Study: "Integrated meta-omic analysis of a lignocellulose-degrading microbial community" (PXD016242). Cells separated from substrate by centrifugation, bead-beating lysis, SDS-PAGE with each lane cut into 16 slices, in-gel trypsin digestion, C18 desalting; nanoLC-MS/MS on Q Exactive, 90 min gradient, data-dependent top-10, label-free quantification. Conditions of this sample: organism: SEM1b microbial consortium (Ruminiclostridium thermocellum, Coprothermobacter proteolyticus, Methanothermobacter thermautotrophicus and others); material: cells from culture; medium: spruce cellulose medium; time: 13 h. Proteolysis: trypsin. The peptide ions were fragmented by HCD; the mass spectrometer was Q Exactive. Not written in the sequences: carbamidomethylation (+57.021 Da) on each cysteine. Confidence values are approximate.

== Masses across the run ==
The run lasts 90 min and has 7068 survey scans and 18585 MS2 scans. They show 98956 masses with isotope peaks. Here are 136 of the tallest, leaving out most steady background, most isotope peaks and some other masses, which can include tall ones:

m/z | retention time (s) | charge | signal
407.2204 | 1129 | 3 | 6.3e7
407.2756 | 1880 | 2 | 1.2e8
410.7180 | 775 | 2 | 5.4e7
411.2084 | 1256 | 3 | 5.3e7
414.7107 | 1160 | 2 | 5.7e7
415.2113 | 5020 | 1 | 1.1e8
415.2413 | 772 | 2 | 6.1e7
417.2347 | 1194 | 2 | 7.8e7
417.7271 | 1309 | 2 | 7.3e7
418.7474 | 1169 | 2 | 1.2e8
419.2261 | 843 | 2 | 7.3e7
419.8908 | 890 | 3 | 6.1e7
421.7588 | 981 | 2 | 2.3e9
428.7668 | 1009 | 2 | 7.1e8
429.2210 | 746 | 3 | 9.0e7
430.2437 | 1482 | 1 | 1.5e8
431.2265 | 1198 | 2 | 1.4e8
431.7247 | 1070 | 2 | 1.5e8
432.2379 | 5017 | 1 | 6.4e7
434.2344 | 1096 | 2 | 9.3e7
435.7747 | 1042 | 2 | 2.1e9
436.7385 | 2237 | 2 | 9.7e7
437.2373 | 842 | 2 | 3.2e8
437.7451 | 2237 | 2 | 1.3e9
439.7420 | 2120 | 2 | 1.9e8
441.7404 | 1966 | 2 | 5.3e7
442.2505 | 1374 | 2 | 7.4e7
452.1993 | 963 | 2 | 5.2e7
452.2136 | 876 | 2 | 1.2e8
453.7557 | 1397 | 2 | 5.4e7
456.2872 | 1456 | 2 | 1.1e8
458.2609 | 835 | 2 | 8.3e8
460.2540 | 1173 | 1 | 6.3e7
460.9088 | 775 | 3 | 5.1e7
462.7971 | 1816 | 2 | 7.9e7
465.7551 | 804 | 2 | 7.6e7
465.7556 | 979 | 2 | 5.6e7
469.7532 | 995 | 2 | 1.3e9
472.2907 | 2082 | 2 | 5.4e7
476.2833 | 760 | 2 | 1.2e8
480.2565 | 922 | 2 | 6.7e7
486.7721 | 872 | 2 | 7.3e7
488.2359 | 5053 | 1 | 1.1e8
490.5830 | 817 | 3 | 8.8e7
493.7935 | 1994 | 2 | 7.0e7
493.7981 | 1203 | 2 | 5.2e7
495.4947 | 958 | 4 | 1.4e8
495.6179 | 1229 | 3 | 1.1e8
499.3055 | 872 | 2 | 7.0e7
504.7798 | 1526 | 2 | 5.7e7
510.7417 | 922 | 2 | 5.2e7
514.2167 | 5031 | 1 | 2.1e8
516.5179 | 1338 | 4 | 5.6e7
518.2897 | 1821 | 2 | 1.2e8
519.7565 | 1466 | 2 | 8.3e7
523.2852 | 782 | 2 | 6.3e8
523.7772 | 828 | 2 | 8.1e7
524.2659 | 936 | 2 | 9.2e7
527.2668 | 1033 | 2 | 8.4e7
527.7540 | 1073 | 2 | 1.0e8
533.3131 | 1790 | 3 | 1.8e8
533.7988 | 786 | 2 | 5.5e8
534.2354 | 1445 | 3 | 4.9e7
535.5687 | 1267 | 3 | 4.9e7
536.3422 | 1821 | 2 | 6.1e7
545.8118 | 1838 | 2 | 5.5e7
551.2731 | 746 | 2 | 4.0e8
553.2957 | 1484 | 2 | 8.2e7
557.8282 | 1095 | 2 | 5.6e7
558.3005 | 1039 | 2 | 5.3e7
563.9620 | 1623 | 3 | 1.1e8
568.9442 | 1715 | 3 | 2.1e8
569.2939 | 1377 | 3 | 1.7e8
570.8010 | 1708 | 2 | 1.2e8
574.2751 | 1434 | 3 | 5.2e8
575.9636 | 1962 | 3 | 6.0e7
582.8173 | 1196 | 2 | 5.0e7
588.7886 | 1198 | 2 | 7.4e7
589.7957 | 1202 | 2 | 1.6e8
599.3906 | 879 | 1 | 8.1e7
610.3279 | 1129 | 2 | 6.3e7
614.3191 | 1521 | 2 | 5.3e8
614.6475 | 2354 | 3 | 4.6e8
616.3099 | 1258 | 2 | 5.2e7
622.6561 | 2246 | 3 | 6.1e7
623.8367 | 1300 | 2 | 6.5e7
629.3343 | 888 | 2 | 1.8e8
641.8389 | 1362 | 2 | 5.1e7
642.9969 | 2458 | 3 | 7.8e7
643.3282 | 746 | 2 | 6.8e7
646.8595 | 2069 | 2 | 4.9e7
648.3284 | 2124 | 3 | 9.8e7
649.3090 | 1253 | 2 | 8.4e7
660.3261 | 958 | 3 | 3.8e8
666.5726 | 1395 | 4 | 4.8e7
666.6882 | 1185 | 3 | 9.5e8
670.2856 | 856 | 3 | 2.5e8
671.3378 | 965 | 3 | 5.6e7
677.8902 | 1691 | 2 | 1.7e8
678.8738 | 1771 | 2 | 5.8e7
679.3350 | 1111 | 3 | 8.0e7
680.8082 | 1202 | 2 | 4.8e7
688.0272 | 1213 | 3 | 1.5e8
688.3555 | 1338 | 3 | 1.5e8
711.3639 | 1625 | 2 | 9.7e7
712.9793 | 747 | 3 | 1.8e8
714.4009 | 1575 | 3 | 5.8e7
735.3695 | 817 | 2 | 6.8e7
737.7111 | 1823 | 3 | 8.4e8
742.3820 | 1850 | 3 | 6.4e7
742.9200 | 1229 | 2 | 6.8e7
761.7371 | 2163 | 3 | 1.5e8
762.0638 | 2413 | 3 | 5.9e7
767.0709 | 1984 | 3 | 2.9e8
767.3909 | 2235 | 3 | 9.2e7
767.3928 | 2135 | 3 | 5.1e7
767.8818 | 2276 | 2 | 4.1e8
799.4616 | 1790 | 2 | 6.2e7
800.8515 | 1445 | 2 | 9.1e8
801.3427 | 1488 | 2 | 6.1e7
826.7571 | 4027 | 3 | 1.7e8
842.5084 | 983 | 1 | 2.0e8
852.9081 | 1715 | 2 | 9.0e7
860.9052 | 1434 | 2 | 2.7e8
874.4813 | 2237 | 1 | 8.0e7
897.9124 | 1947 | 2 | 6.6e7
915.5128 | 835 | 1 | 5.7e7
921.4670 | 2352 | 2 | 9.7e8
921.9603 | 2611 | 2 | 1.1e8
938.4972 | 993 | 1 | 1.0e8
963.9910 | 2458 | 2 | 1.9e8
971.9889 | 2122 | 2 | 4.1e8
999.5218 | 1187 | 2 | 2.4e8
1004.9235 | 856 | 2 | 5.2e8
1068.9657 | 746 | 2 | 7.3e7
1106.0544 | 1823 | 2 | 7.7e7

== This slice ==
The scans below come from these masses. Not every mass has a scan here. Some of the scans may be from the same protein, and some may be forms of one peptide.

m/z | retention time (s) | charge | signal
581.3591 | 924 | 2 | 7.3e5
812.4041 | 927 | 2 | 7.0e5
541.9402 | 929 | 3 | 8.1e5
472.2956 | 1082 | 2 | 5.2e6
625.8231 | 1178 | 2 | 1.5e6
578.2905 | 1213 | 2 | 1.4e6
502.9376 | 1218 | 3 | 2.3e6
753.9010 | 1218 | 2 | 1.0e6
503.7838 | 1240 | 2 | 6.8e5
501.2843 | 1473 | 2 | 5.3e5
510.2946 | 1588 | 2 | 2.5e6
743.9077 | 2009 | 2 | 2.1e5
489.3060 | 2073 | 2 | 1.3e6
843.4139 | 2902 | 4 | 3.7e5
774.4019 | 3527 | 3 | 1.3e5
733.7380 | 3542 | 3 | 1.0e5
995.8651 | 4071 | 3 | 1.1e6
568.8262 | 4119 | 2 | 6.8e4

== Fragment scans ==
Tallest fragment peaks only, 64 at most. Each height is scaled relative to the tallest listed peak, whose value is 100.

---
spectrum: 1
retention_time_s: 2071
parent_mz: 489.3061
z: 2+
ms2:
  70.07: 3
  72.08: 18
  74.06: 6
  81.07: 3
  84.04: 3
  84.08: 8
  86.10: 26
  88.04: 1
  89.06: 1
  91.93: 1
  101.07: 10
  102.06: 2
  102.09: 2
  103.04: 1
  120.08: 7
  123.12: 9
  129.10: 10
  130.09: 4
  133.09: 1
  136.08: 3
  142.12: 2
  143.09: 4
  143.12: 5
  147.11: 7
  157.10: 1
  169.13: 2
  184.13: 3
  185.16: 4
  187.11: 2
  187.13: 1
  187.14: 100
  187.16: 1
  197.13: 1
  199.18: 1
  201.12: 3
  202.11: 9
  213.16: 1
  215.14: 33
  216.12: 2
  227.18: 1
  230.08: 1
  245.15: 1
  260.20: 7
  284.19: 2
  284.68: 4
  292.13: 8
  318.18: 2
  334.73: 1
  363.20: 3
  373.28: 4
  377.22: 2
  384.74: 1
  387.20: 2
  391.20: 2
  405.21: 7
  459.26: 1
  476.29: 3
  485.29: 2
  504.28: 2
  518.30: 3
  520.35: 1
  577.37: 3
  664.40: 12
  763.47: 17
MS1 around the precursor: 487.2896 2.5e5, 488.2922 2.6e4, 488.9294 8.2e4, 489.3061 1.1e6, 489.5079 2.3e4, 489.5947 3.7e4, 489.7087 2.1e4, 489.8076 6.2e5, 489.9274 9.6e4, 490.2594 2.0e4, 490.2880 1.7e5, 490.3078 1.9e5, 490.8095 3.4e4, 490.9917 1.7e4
Labelled peaks: y1 +K = 147.11; y2 +L = 260.20; y3 +L = 373.28; y4 +F = 520.35; y5 +G = 577.37; y6 +S = 664.40; y7 +V = 763.47; b2 +TL = 215.14; y1-H2O = 129.10; y1-NH3 = 130.09; b2-H2O = 197.13; a1 = 74.06; a2 = 187.14; int. LV-CO = 185.16; int. VS = 187.11; int. LL-CO = 199.18; int. LV = 213.16; int. LL = 227.18; int. SGF = 292.13; int. GFL = 318.18; int. VSGF = 391.20; int. SGFL = 405.21; immonium V = 72.08; immonium K-NH3 = 84.08; immonium L/I = 86.10; immonium F = 120.08
Leading candidate: TLVSGFLLK
P(correct): 0.99
Close rivals: none in contention
Protein: ABC-2 type transporter (Cthe_2707, A3DIX7, Acetivibrio thermocellus)

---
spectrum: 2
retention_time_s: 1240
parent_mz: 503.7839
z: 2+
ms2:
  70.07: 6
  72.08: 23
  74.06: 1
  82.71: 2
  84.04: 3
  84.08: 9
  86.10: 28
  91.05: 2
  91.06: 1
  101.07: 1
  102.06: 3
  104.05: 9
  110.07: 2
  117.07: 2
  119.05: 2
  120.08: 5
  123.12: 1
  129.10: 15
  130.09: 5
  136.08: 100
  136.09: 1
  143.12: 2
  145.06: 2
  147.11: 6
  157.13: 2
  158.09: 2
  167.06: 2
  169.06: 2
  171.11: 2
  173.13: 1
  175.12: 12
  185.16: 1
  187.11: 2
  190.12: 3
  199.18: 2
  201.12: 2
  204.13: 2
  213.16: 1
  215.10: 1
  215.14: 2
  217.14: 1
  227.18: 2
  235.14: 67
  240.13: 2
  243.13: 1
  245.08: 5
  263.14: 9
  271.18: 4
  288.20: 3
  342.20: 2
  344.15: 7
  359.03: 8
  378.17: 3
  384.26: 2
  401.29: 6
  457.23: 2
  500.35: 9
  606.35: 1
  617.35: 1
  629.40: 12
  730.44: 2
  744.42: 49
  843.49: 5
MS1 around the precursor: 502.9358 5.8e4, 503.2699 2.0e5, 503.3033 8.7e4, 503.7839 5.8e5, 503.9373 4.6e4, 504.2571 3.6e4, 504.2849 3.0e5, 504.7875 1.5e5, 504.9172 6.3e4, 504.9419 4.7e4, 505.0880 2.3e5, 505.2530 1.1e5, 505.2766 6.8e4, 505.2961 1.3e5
Labelled peaks: y1 +R = 175.12; y2 +I = 288.20; y3 +I = 401.29; y4 +V = 500.35; y5 +E = 629.40; y6 +D = 744.42; y7 +V = 843.49; b2 +YV = 263.14; b3 +D = 378.17; y1-NH3 = 158.09; y2-NH3 = 271.18; y3-NH3 = 384.26; a2 = 235.14; int. VI-CO = 185.16; int. VD-CO = 187.11; int. II-CO = 199.18; int. VI = 213.16; int. VD = 215.10; int. II = 227.18; int. DE = 245.08; int. EVI = 342.20; int. VDE = 344.15; int. DEVI = 457.23; immonium V = 72.08; immonium E-H2O = 84.04; immonium L/I = 86.10; immonium E = 102.06; immonium Y = 136.08
Leading candidate: YVDEVIIR
P(correct): 0.99
Close rivals: none in contention
Protein: Large ribosomal subunit protein uL6 (rplF, L7VMY2, Thermoclostridium stercorarium)

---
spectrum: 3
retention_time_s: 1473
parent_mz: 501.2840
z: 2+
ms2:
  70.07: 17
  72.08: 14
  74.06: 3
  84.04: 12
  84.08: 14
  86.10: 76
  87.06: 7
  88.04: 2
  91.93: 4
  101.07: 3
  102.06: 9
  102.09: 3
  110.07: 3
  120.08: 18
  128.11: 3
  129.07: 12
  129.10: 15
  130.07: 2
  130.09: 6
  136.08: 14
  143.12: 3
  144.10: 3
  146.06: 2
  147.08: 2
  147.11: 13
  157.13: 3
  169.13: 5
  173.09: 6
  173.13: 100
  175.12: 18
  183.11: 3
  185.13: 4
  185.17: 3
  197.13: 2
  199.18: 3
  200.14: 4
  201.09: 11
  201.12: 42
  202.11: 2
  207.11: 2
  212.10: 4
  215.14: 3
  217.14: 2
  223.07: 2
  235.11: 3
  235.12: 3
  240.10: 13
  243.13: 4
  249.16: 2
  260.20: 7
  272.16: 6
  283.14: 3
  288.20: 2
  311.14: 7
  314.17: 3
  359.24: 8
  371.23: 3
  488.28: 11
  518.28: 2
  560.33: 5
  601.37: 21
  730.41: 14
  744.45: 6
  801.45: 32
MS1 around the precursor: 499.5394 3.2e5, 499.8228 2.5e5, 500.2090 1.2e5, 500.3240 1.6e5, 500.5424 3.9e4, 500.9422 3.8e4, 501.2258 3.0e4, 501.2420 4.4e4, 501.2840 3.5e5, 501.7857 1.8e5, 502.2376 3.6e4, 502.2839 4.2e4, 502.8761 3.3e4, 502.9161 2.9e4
Labelled peaks: y1 +R = 175.12; y2 +I = 288.20; y3 +A = 359.24; y4 +E = 488.28; y5 +L = 601.37; y6 +E = 730.41; y7 +A = 801.45; b2 +SL = 201.12; b3 +A = 272.16; b2-H2O = 183.11; a2 = 173.13; int. LA-CO = 157.13; int. AE-CO = 173.09; int. LA = 185.13; int. AE = 201.09; int. EL-CO = 215.14; int. EL = 243.13; int. LAE = 314.17; immonium E-H2O = 84.04; immonium L/I = 86.10; immonium E = 102.06
Leading candidate: SLAELEAIR
P(correct): 0.99
Close rivals: none in contention
Protein: Ferredoxin (Cst_c09420, L7VIP8, Thermoclostridium stercorarium)

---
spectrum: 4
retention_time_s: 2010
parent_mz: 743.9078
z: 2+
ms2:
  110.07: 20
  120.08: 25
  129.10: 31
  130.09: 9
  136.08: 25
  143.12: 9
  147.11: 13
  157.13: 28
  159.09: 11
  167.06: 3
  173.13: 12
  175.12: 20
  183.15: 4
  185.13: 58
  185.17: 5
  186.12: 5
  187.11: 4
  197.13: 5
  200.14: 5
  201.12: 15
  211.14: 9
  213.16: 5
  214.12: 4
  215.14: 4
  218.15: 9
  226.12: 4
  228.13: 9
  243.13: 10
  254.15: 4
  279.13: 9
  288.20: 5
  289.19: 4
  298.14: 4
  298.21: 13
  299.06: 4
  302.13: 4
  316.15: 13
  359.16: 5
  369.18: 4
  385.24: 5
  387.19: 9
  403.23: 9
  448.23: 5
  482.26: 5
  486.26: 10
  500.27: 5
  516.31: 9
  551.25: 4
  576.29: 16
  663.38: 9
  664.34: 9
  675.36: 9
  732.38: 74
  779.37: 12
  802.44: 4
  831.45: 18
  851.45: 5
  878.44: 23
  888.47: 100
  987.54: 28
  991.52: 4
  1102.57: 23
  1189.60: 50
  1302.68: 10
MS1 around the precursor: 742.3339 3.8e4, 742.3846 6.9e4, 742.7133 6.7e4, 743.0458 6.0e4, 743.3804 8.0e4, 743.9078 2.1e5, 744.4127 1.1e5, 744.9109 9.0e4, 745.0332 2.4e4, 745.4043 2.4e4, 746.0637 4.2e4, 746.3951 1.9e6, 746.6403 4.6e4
Labelled peaks: y1 +R = 175.12; y2 +L = 288.20; y3 +C = 448.23; y4 +Q = 576.29; y5 +V = 675.36; y6 +G = 732.38; y7 +V = 831.45; y8 +G = 888.47; y9 +V = 987.54; y10 +D = 1102.57; y11 +S = 1189.60; y12 +I = 1302.68; b2 +LA = 185.13; b3 +I = 298.21; b4 +S = 385.24; b5 +D = 500.27; b5-H2O = 482.26; a2 = 157.13; int. IS-CO = 173.13; int. VQ-CO = 200.14; int. IS = 201.12; int. GVG = 214.12; int. VQ = 228.13; int. ISD-H2O = 298.14; int. SDV = 302.13; int. ISD = 316.15; int. SDVG = 359.16; int. AISD = 387.19
Leading candidate: LAISDVGVGVQCLR
P(correct): 0.99
Close rivals: none in contention
Protein: Methenyltetrahydrofolate cyclohydrolase (fchA, K7S4Q8, Tepidanaerobacter acetatoxydans)

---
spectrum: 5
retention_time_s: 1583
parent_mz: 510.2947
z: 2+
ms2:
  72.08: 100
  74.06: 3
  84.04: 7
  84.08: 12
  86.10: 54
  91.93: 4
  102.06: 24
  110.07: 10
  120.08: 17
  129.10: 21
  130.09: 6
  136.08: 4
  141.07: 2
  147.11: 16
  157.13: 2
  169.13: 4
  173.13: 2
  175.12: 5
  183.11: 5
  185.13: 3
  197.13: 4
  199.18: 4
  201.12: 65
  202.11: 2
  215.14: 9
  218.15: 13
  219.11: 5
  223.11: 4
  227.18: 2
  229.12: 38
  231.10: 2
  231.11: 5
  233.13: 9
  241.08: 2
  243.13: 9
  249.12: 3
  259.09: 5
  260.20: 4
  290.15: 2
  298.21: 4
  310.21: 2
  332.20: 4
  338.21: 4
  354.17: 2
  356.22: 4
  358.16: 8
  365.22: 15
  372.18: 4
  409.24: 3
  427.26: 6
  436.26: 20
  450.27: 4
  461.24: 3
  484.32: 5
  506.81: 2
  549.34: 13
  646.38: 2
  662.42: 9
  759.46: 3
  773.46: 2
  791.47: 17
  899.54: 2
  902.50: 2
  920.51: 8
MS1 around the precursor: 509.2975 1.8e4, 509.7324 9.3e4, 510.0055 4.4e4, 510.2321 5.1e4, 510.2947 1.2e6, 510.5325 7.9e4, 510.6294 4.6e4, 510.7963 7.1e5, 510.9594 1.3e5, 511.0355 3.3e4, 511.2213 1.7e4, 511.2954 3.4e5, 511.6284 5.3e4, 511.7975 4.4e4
Labelled peaks: y1 +K = 147.11; y2 +A = 218.15; y3 +F = 365.22; y4 +A = 436.26; y5 +I = 549.34; y6 +I = 662.42; y7 +E = 791.47; y8 +E = 920.51; b2 +VE = 229.12; b3 +E = 358.16; y1-H2O = 129.10; y1-NH3 = 130.09; y7-H2O = 773.46; y8-H2O = 902.50; a2 = 201.12; int. IA-CO = 157.13; int. IA = 185.13; int. II-CO = 199.18; int. EI-CO = 215.14; int. AF = 219.11; int. II = 227.18; int. EE-CO = 231.10; int. EE-H2O = 241.08; int. EI = 243.13; int. EE = 259.09; int. AFA = 290.15; int. IIA = 298.21; int. IAF = 332.20; int. EII-H2O = 338.21; int. EEI-H2O = 354.17; int. EII = 356.22; int. EEI = 372.18; int. EIIA = 427.26; immonium V = 72.08; immonium E-H2O = 84.04; immonium K-NH3 = 84.08; immonium L/I = 86.10; immonium E = 102.06; immonium F = 120.08
Leading candidate: VEEIIAFAK
P(correct): 0.99
Close rivals: none in contention
Protein: DUF1847 domain-containing protein (Cthe_2788, A3DJ58, Acetivibrio thermocellus)

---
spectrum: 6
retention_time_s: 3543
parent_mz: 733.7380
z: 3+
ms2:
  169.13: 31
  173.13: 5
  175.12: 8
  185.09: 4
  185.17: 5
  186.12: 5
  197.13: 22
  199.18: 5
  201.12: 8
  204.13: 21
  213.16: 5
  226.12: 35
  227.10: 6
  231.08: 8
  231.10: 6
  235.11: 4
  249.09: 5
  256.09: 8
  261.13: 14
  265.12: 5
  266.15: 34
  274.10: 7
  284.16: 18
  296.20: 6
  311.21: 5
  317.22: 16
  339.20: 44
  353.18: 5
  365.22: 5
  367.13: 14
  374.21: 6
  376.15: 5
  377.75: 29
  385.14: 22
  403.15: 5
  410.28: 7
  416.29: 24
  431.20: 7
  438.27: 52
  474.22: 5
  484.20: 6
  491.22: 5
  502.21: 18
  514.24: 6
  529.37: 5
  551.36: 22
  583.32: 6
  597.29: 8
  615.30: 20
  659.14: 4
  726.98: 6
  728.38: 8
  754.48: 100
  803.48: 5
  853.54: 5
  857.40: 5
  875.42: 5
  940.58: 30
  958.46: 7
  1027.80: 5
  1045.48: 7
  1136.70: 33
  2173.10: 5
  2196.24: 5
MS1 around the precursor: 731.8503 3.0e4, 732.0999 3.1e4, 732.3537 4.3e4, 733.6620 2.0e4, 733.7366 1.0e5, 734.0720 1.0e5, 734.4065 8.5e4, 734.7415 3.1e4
Labelled peaks: y2 +GK = 204.13; y3 +I = 317.22; y4 +V = 416.29; y5 +I = 529.37; y7 +PQ = 754.48; y7²⁺ = 377.75; y8 +V = 853.54; y9 +S = 940.58; y11 +PV = 1136.70; b3 +N[Deamidated]GT = 274.10; b4 +E = 403.15; b5 +V = 502.21; b6 +L = 615.30; b7 +L = 728.38; b8 +M[Oxidation] = 875.42; y2-H2O = 186.12; b3-H2O = 256.09; b4-H2O = 385.14; b5-H2O = 484.20; b6-H2O = 597.29; b8-H2O = 857.40; b9-H2O = 958.46; b10-H2O = 1045.48; a5 = 474.22; int. PV-CO = 169.13; int. SP = 185.09; int. VL-CO = 185.17; int. PV = 197.13; int. VL = 213.16; int. PQ = 226.12; int. M[Oxidation]T-H2O = 231.08; int. TE = 231.10; int. M[Oxidation]T = 249.09; int. LM[Oxidation] = 261.13; int. SPV-H2O = 266.15; int. SPV = 284.16; int. PQI = 339.20; int. LLM[Oxidation] = 374.21; int. VPQI = 438.27; int. PQIVI = 551.36
Leading candidate: N[Deamidated]GTEVLLM[Oxidation]TSPVSVPQIVIGK
P(correct): 0.98
Close rivals: none in contention
Protein: ABC-2 type transporter (Cthe_2707, A3DIX7, Acetivibrio thermocellus)

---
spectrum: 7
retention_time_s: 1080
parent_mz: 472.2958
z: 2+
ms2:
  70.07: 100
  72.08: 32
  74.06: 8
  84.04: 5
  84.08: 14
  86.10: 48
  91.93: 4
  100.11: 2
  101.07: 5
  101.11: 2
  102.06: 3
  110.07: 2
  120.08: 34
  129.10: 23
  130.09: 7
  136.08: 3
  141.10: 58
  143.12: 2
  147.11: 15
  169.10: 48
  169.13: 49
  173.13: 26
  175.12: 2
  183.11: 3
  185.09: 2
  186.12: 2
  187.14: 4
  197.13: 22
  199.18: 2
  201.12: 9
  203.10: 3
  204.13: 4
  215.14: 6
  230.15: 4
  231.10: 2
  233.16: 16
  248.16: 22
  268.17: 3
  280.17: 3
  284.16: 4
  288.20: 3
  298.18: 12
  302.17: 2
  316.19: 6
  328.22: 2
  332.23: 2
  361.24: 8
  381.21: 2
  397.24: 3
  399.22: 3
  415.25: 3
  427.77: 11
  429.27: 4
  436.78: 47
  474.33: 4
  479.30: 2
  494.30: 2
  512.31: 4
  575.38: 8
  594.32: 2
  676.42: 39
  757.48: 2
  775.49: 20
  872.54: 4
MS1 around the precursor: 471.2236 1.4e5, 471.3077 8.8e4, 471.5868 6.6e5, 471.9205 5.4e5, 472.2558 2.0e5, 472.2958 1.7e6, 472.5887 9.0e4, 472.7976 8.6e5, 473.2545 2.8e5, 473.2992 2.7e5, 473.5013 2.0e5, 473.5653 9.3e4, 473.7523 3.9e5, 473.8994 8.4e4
Labelled peaks: y1 +K = 147.11; y2 +T = 248.16; y3 +I = 361.24; y4 +L = 474.33; y5 +T = 575.38; y6 +T = 676.42; y7 +V = 775.49; y8 +P = 872.54; y8²⁺ = 436.78; b2 +AP = 169.10; b3 +V = 268.17; y1-H2O = 129.10; y1-NH3 = 130.09; y2-H2O = 230.15; y7-H2O = 757.48; y8-H2O²⁺ = 427.77; a2 = 141.10; int. PV-CO = 169.13; int. VT-CO = 173.13; int. VT-H2O = 183.11; int. TT-H2O = 185.09; int. TL-CO = 187.14; int. PV = 197.13; int. VT = 201.12; int. TT = 203.10; int. TL = 215.14; int. PVT-H2O = 280.17; int. VTT-H2O = 284.16; int. PVT = 298.18; int. VTT = 302.17; int. TTL = 316.19; int. TLI = 328.22; int. PVTT = 399.22; int. VTTL = 415.25; int. TTLI = 429.27; int. PVTTL = 512.31; immonium P = 70.07; immonium V = 72.08; immonium T = 74.06; immonium K-NH3 = 84.08; immonium L/I = 86.10; immonium K = 101.11
Leading candidate: APVTTLITK
P(correct): 0.99
Close rivals: none in contention
Protein: DUF1847 domain-containing protein (Cthe_2788, A3DJ58, Acetivibrio thermocellus)

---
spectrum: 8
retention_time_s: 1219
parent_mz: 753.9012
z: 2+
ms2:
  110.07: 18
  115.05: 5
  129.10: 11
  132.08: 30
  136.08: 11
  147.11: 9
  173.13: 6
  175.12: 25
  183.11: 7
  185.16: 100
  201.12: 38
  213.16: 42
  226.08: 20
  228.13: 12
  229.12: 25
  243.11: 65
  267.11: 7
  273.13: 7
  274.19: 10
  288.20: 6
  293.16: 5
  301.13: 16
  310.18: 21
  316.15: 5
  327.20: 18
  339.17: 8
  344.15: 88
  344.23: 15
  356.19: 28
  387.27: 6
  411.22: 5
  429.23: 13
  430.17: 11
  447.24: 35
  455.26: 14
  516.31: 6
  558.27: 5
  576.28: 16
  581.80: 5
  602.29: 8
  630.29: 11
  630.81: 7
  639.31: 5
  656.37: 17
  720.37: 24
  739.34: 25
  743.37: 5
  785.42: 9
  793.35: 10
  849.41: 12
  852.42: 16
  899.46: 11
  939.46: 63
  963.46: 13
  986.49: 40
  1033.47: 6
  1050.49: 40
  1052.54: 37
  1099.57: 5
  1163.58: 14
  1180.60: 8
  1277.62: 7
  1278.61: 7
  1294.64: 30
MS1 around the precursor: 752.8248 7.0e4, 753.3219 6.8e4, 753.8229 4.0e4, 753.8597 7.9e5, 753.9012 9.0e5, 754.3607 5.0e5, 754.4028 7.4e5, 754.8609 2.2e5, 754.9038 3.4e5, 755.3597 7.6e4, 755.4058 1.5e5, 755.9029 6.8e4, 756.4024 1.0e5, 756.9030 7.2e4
Labelled peaks: y1 +K = 147.11; y2 +Y = 310.18; y3 +H = 447.24; y4 +E = 576.28; y5 +Y = 739.34; y6 +L = 852.42; y7 +S = 939.46; y8 +L = 1052.54; y9 +Q = 1180.60; y10 +N = 1294.64; b2 +VI = 213.16; b3 +N = 327.20; b4 +Q = 455.26; y1-H2O = 129.10; y4-H2O = 558.27; y9-NH3 = 1163.58; y9-H2O²⁺ = 581.80; y10-NH3 = 1277.62; y10-NH3²⁺ = 639.31; a2 = 185.16; int. LS-CO = 173.13; int. LS-H2O = 183.11; int. LS = 201.12; int. IN = 228.13; int. NQ = 243.11; int. EH = 267.11; int. HY-CO = 273.13; int. HY = 301.13; int. INQ = 356.19; int. YEH = 430.17; immonium H = 110.07; immonium Y = 136.08
Leading candidate: VINQLSLYEHYK
P(correct): 0.99
Close rivals: none in contention
Protein: ABC-2 type transporter (Cthe_2707, A3DIX7, Acetivibrio thermocellus)

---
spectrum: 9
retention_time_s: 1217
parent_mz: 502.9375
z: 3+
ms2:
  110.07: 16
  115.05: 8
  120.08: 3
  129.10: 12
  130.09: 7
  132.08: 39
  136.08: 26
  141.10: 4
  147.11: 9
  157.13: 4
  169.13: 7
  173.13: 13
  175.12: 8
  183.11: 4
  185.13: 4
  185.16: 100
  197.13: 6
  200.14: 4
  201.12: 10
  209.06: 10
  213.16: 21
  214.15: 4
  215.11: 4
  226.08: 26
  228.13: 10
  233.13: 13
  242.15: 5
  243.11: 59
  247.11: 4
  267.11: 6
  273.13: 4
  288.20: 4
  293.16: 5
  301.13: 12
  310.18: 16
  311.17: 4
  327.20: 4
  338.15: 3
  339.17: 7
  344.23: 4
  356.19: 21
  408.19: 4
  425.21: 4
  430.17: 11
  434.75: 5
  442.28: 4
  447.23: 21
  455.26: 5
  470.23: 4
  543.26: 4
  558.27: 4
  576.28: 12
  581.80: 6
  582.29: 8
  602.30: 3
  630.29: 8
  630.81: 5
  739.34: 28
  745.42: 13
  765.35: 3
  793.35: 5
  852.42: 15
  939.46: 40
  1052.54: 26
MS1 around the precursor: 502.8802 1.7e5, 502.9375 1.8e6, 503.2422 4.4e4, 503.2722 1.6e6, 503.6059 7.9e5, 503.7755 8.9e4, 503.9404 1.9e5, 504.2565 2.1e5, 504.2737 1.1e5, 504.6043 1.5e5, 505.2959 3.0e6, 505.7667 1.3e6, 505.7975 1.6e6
Same neutral mass as scan 8, at another charge and at about the same time. The peaks in common include that scan's y1, y2, y3, y4, y5, y6, y7 and y8.
Labelled peaks: y1 +K = 147.11; y2 +Y = 310.18; y3 +H = 447.23; y4 +E = 576.28; y5 +Y = 739.34; y6 +L = 852.42; y7 +S = 939.46; y7²⁺ = 470.23; y8 +L = 1052.54; b2 +VI = 213.16; b3 +N = 327.20; b4 +Q = 455.26; y1-H2O = 129.10; y1-NH3 = 130.09; y4-H2O = 558.27; y9-H2O²⁺ = 581.80; y9-NH3²⁺ = 582.29; a2 = 185.16; int. LS-CO = 173.13; int. LS-H2O = 183.11; int. IN-CO = 200.14; int. LS = 201.12; int. QL-CO = 214.15; int. NQ-CO = 215.11; int. IN = 228.13; int. QL = 242.15; int. NQ = 243.11; int. EH = 267.11; int. HY-CO = 273.13; int. HY = 301.13; int. INQ = 356.19; int. YEH = 430.17; int. LYEH = 543.26; immonium H = 110.07; immonium Y = 136.08
Leading candidate: VINQLSLYEHYK
P(correct): 0.99
Close rivals: none in contention
Protein: ABC-2 type transporter (Cthe_2707, A3DIX7, Acetivibrio thermocellus)

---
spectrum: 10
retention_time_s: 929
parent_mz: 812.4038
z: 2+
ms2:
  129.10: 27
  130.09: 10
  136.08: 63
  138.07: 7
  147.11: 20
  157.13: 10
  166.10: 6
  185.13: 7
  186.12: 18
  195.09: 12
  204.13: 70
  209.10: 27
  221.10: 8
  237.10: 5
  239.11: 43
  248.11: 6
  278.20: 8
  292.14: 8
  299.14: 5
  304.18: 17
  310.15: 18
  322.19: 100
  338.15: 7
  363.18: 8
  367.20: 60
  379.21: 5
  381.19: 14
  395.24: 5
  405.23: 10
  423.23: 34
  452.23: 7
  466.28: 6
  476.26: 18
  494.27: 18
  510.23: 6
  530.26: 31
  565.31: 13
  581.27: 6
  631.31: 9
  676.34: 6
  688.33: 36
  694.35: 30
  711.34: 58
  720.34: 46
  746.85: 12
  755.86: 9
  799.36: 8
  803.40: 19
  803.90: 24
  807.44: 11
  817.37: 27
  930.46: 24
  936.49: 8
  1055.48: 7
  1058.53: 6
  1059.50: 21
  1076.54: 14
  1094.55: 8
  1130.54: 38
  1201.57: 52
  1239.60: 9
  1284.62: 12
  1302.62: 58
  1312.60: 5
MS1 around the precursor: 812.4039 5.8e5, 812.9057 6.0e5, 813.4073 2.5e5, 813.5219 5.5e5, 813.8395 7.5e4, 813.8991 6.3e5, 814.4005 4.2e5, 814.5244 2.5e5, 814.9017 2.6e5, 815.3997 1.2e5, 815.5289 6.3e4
Labelled peaks: y1 +K = 147.11; y2 +G = 204.13; y3 +Y = 367.20; y4 +Y = 530.26; y5 +T = 631.31; y6 +G = 688.33; y7 +E = 817.37; y8 +I = 930.46; y9 +E = 1059.50; y10 +A = 1130.54; y11 +A = 1201.57; y12 +T = 1302.62; y13²⁺ +H = 720.34; y14²⁺ +A = 755.86; b2 +IA = 185.13; b3 +H = 322.19; b4 +T = 423.23; b5 +A = 494.27; b6 +A = 565.31; b7 +E = 694.35; b8 +I = 807.44; b9 +E = 936.49; b11 +GT = 1094.55; y1-H2O = 129.10; y1-NH3 = 130.09; y2-H2O = 186.12; y7-H2O = 799.36; y12-H2O = 1284.62; y13-H2O²⁺ = 711.34; y14-H2O²⁺ = 746.85; b3-H2O = 304.18; b4-H2O = 405.23; b5-H2O = 476.26; b7-H2O = 676.34; b11-H2O = 1076.54; b12-H2O = 1239.60; a2 = 157.13; a4 = 395.24; a5 = 466.28; precursor-H2O²⁺ = 803.40; int. AH = 209.10; int. HT-H2O = 221.10; int. HT = 239.11; int. AHT-H2O = 292.14; int. AHT = 310.15; int. AHTA = 381.19; immonium Y = 136.08; precursor-H2O²⁺ iso1 = 803.90
Leading candidate: IAHTAAEIEGTYYGK
P(correct): 0.99
Close rivals: none in contention
Protein: DUF1847 domain-containing protein (Cthe_2788, A3DJ58, Acetivibrio thermocellus)

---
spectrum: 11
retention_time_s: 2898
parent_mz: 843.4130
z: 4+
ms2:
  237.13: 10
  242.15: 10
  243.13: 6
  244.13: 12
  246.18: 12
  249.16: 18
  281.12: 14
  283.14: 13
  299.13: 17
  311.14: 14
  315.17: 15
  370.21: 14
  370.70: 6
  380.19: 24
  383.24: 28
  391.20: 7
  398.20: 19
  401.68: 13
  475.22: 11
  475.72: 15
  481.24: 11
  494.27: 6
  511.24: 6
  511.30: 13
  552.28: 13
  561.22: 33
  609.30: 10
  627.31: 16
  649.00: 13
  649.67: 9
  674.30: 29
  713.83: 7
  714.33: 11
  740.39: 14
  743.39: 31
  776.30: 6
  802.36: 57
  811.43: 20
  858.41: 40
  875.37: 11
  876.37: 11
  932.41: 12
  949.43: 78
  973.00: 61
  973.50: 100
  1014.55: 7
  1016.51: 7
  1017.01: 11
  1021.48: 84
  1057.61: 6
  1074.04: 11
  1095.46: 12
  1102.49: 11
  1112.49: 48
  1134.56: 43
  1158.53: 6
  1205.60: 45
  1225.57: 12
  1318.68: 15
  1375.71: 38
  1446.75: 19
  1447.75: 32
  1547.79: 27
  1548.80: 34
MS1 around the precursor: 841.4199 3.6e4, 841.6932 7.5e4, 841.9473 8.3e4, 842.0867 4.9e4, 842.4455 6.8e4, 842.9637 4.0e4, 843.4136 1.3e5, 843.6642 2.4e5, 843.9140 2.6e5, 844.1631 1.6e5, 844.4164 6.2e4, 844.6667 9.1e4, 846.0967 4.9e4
Labelled peaks: none
Leading candidate: unassigned

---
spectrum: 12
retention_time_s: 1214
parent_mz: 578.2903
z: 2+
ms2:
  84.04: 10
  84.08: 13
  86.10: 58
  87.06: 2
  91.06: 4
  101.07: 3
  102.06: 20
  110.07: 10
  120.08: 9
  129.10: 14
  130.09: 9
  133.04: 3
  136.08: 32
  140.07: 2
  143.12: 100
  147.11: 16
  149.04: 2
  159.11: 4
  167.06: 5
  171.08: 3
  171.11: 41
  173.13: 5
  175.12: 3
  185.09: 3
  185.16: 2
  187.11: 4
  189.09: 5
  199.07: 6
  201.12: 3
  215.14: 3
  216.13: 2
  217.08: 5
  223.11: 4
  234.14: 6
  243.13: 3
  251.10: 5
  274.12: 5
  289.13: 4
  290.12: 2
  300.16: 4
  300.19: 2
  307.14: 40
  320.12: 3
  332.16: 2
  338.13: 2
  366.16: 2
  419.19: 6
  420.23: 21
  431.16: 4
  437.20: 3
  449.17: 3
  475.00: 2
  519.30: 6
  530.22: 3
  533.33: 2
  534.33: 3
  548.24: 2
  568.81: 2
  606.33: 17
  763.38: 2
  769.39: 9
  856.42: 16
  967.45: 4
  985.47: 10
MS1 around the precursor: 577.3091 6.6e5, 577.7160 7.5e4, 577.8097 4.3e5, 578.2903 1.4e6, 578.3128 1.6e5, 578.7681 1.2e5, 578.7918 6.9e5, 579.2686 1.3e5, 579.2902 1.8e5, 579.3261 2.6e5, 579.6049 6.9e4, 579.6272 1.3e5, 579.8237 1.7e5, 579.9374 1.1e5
Labelled peaks: y1 +K = 147.11; y2 +C = 307.14; y3 +I = 420.23; y4 +V = 519.30; y5 +S = 606.33; y6 +Y = 769.39; y7 +S = 856.42; y8 +E = 985.47; b2 +GL = 171.11; b3 +E = 300.16; y1-H2O = 129.10; y1-NH3 = 130.09; y2-H2O = 289.13; y2-NH3 = 290.12; y8-H2O = 967.45; a2 = 143.12; int. SV-CO = 159.11; int. SV = 187.11; int. ES-CO = 189.09; int. ES-H2O = 199.07; int. LE-CO = 215.14; int. ES = 217.08; int. SY-CO = 223.11; int. LE = 243.13; int. SY = 251.10; int. IC = 274.12; int. SVI = 300.19; int. SYS-H2O = 320.12; int. SYS = 338.13; int. SYSV = 437.20; immonium E-H2O = 84.04; immonium K-NH3 = 84.08; immonium L/I = 86.10; immonium E = 102.06; immonium C(cam) = 133.04; immonium Y = 136.08
Leading candidate: GLESYSVICK
P(correct): 0.99
Close rivals: none in contention
Protein: DUF1847 domain-containing protein (Cthe_2788, A3DJ58, Acetivibrio thermocellus)

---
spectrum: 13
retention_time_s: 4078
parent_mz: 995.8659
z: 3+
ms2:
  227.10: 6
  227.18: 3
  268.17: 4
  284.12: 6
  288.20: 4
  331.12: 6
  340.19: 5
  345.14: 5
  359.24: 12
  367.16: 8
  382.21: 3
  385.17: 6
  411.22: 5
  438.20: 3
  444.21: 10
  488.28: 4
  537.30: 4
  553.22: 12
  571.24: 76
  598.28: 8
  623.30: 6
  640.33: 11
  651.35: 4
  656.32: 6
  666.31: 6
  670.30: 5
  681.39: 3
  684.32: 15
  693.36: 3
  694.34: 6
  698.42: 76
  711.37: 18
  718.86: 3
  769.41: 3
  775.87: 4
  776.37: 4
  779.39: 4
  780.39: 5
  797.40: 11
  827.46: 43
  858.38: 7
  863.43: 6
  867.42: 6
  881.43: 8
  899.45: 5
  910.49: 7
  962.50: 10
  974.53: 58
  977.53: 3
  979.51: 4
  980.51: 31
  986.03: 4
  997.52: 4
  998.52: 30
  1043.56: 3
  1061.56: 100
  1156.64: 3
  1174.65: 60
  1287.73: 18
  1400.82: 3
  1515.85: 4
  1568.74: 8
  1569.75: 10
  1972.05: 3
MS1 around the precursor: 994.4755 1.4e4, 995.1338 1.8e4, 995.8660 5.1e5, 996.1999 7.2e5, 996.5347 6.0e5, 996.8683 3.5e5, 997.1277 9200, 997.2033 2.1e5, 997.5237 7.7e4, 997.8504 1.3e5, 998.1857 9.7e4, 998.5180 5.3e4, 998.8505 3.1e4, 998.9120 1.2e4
Labelled peaks: none
Leading candidate: no peptide assigned

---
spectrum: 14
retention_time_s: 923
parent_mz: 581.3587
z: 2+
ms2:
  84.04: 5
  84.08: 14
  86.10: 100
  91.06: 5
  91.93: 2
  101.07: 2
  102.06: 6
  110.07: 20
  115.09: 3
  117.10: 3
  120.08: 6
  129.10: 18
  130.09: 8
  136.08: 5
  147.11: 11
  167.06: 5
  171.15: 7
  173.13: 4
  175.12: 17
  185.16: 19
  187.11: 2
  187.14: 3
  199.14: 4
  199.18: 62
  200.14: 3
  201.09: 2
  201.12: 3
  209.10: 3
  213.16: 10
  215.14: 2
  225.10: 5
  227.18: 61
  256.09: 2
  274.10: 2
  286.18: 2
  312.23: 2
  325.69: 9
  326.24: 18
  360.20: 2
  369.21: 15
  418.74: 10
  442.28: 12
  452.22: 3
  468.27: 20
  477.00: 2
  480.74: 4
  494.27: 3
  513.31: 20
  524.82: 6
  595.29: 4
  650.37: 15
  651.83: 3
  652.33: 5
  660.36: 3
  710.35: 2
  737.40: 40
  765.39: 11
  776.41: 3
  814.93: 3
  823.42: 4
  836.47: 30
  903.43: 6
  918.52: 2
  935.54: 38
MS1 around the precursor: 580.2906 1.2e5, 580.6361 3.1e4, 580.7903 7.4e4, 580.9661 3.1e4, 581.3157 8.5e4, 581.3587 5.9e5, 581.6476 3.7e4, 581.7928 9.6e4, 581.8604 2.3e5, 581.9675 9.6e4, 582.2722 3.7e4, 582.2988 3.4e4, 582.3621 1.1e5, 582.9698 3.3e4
Labelled peaks: y1 +R = 175.12; y4 +GPI = 442.28; y5 +A = 513.31; y6 +H = 650.37; y6²⁺ = 325.69; y7 +S = 737.40; y7²⁺ = 369.21; y8 +V = 836.47; y8²⁺ = 418.74; y9 +V = 935.54; y9²⁺ = 468.27; y10²⁺ +L = 524.82; b2 +IL = 227.18; b3 +V = 326.24; y7-H2O²⁺ = 360.20; y9-NH3 = 918.52; a2 = 199.18; int. VV-CO = 171.15; int. LV-CO = 185.16; int. VS = 187.11; int. VV = 199.14; int. HA = 209.10; int. LV = 213.16; int. SH = 225.10; int. VVS = 286.18; int. LVV = 312.23; immonium L/I = 86.10; immonium H = 110.07
Leading candidate: ILVVSHAGPIR
P(correct): 0.99
Close rivals: none in contention
Protein: Alpha-ribazole phosphatase (TEPIRE1_1103, F4LRT6, Tepidanaerobacter acetatoxydans)

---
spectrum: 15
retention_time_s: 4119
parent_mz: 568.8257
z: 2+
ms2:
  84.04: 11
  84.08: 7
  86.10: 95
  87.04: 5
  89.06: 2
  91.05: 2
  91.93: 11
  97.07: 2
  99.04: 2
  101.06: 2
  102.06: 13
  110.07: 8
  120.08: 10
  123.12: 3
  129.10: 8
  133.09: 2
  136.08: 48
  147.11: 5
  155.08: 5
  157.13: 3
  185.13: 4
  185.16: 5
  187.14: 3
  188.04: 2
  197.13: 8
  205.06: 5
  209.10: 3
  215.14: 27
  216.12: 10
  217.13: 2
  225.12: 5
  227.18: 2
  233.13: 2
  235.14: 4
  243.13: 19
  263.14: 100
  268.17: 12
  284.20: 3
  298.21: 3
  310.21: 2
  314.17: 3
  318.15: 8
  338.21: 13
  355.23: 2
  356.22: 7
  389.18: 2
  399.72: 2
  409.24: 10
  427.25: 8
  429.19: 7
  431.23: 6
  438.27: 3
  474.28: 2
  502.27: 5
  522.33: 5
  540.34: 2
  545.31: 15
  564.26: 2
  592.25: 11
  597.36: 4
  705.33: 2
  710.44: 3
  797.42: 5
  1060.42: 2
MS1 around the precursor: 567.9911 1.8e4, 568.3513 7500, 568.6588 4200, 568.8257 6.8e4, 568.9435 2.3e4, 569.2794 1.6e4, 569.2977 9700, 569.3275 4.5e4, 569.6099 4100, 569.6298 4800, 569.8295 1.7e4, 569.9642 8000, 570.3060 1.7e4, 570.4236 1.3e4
Labelled peaks: none
Leading candidate: no confident match

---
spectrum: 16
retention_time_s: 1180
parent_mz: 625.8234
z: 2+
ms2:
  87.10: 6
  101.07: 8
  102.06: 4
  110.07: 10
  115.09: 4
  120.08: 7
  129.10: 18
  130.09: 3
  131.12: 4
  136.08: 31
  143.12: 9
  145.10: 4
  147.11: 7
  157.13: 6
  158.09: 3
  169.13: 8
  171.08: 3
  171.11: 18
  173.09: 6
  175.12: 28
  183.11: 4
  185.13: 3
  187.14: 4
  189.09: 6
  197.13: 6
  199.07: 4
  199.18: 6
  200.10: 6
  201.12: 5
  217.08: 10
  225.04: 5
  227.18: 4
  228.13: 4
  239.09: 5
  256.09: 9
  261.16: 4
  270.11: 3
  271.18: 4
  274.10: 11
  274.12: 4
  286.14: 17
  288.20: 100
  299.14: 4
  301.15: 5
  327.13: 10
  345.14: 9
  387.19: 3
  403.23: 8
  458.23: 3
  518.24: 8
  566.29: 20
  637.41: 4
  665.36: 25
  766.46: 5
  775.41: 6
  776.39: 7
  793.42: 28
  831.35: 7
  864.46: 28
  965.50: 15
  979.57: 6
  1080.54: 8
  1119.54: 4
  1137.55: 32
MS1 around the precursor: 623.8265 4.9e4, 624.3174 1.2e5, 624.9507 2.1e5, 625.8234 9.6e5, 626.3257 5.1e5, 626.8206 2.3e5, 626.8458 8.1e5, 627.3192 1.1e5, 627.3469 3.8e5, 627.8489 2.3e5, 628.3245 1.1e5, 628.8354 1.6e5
Labelled peaks: y1 +R = 175.12; y2 +I = 288.20; y3 +D = 403.23; y4 +Y = 566.29; y5 +V = 665.36; y6 +Q = 793.42; y7 +A = 864.46; y8 +T = 965.50; y9 +D = 1080.54; y10 +G = 1137.55; b2 +IG = 171.11; b3 +D = 286.14; b4 +T = 387.19; b5 +A = 458.23; y1-NH3 = 158.09; y2-NH3 = 271.18; y6-H2O = 775.41; y6-NH3 = 776.39; y10-H2O = 1119.54; a2 = 143.12; int. TA-CO = 145.10; int. TA = 173.09; int. DT-CO = 189.09; int. DT-H2O = 199.07; int. AQ = 200.10; int. DT = 217.08; int. QV = 228.13; int. GDT-H2O = 256.09; int. GDT = 274.10; int. TAQ = 301.15; int. GDTA = 345.14; immonium Q = 101.07; immonium Y = 136.08
Leading candidate: IGDTAQVYDIR
P(correct): 0.99
Close rivals: none in contention
Protein: Peptidoglycan-binding domain 1 protein (Cthe_1960, A3DGU9, Acetivibrio thermocellus)

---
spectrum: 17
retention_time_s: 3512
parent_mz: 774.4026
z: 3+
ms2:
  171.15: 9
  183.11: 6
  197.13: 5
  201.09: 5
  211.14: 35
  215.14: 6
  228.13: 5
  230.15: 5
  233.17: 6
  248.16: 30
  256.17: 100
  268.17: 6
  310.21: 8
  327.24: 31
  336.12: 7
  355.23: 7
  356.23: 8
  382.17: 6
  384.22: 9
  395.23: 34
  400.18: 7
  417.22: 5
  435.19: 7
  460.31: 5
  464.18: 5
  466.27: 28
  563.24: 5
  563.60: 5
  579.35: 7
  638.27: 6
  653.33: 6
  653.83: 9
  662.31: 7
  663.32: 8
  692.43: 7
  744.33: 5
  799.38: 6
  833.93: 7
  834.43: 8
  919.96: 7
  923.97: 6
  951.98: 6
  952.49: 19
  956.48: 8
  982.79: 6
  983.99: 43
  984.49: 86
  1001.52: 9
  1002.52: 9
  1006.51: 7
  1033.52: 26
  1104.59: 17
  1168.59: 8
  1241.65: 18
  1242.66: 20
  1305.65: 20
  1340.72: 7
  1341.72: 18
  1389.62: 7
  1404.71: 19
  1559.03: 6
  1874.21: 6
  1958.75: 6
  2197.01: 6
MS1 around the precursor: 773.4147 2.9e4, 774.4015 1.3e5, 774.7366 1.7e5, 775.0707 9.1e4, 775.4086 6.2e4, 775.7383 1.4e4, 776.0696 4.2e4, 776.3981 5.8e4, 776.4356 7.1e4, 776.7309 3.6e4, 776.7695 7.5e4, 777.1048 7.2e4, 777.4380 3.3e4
Labelled peaks: y2 +TK = 248.16; y3 +F = 395.23; y4 +A = 466.27; y5 +L = 579.35; y6 +L = 692.43; y10 = 1168.59; y11 +H = 1305.65; y11²⁺ = 653.33; y12 +V = 1404.71; y14²⁺ +YV = 833.93; y16²⁺ +GD = 919.96; y18²⁺ +GA = 983.99; y19²⁺ +V = 1033.52; b3 +VGV = 256.17; b4 +V = 355.23; y2-H2O = 230.15; y10-CH4SO = 1104.59; y11-CH4SO = 1241.65; y12-CH4SO = 1340.72; y18-CH4SO²⁺ = 951.98; y19-CH4SO²⁺ = 1001.52; a4 = 327.24; int. EA = 201.09; int. VGA = 228.13; int. GDY = 336.12; int. GDYV = 435.19; y11²⁺ iso1 = 653.83; y14²⁺ iso1 = 834.43; y18²⁺ iso1 = 984.49; y11-CH4SO iso1 = 1242.66
Leading candidate: VGVVGAGDYVVHEAM[Oxidation]ELLAFTK
P(correct): 0.99
Close rivals: none in contention
Protein: FAD-dependent pyridine nucleotide-disulfide oxidoreductase (Cthe_1945, A3DGT4, Acetivibrio thermocellus)

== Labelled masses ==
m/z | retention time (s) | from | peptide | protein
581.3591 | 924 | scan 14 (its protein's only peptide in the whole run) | ILVVSHAGPIR | Alpha-ribazole phosphatase (F4LRT6) (rests on one peptide)
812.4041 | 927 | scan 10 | IAHTAAEIEGTYYGK | DUF1847 domain-containing protein (A3DJ58)
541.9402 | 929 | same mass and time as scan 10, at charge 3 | IAHTAAEIEGTYYGK | DUF1847 domain-containing protein (A3DJ58)
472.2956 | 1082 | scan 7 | APVTTLITK | DUF1847 domain-containing protein (A3DJ58)
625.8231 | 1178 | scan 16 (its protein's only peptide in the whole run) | IGDTAQVYDIR | Peptidoglycan-binding domain 1 protein (A3DGU9) (rests on one peptide)
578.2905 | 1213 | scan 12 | GLESYSVICK | DUF1847 domain-containing protein (A3DJ58)
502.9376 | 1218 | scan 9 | VINQLSLYEHYK | ABC-2 type transporter (A3DIX7)
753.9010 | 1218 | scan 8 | VINQLSLYEHYK | ABC-2 type transporter (A3DIX7)
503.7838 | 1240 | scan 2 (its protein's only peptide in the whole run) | YVDEVIIR | rplF (rests on one peptide)
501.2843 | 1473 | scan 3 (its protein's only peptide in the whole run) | SLAELEAIR | Ferredoxin (L7VIP8) (rests on one peptide)
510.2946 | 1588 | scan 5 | VEEIIAFAK | DUF1847 domain-containing protein (A3DJ58)
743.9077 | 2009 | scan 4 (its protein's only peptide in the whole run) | LAISDVGVGVQCLR | fchA (rests on one peptide)
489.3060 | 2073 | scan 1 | TLVSGFLLK | ABC-2 type transporter (A3DIX7)
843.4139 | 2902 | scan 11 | unknown | -
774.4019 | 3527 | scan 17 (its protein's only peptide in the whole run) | VGVVGAGDYVVHEAM[Oxidation]ELLAFTK | FAD-dependent pyridine nucleotide-disulfide oxidoreductase (A3DGT4) (rests on one peptide)
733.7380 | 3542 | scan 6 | N[Deamidated]GTEVLLM[Oxidation]TSPVSVPQIVIGK | ABC-2 type transporter (A3DIX7)
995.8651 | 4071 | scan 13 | unknown | -
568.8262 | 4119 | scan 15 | unknown | -

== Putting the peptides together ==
- Scans 1, 6, 8 and 9: 3 peptides of ABC-2 type transporter (Cthe_2707, A3DIX7, Acetivibrio thermocellus). These scans cover residues 79-99 and 182-202 of its 240 residues.
- Scans 5, 7, 10 and 12: 4 peptides of DUF1847 domain-containing protein (Cthe_2788, A3DJ58, Acetivibrio thermocellus). These scans cover residues 55-69, 73-81, 111-120 and 182-190 of its 218 residues.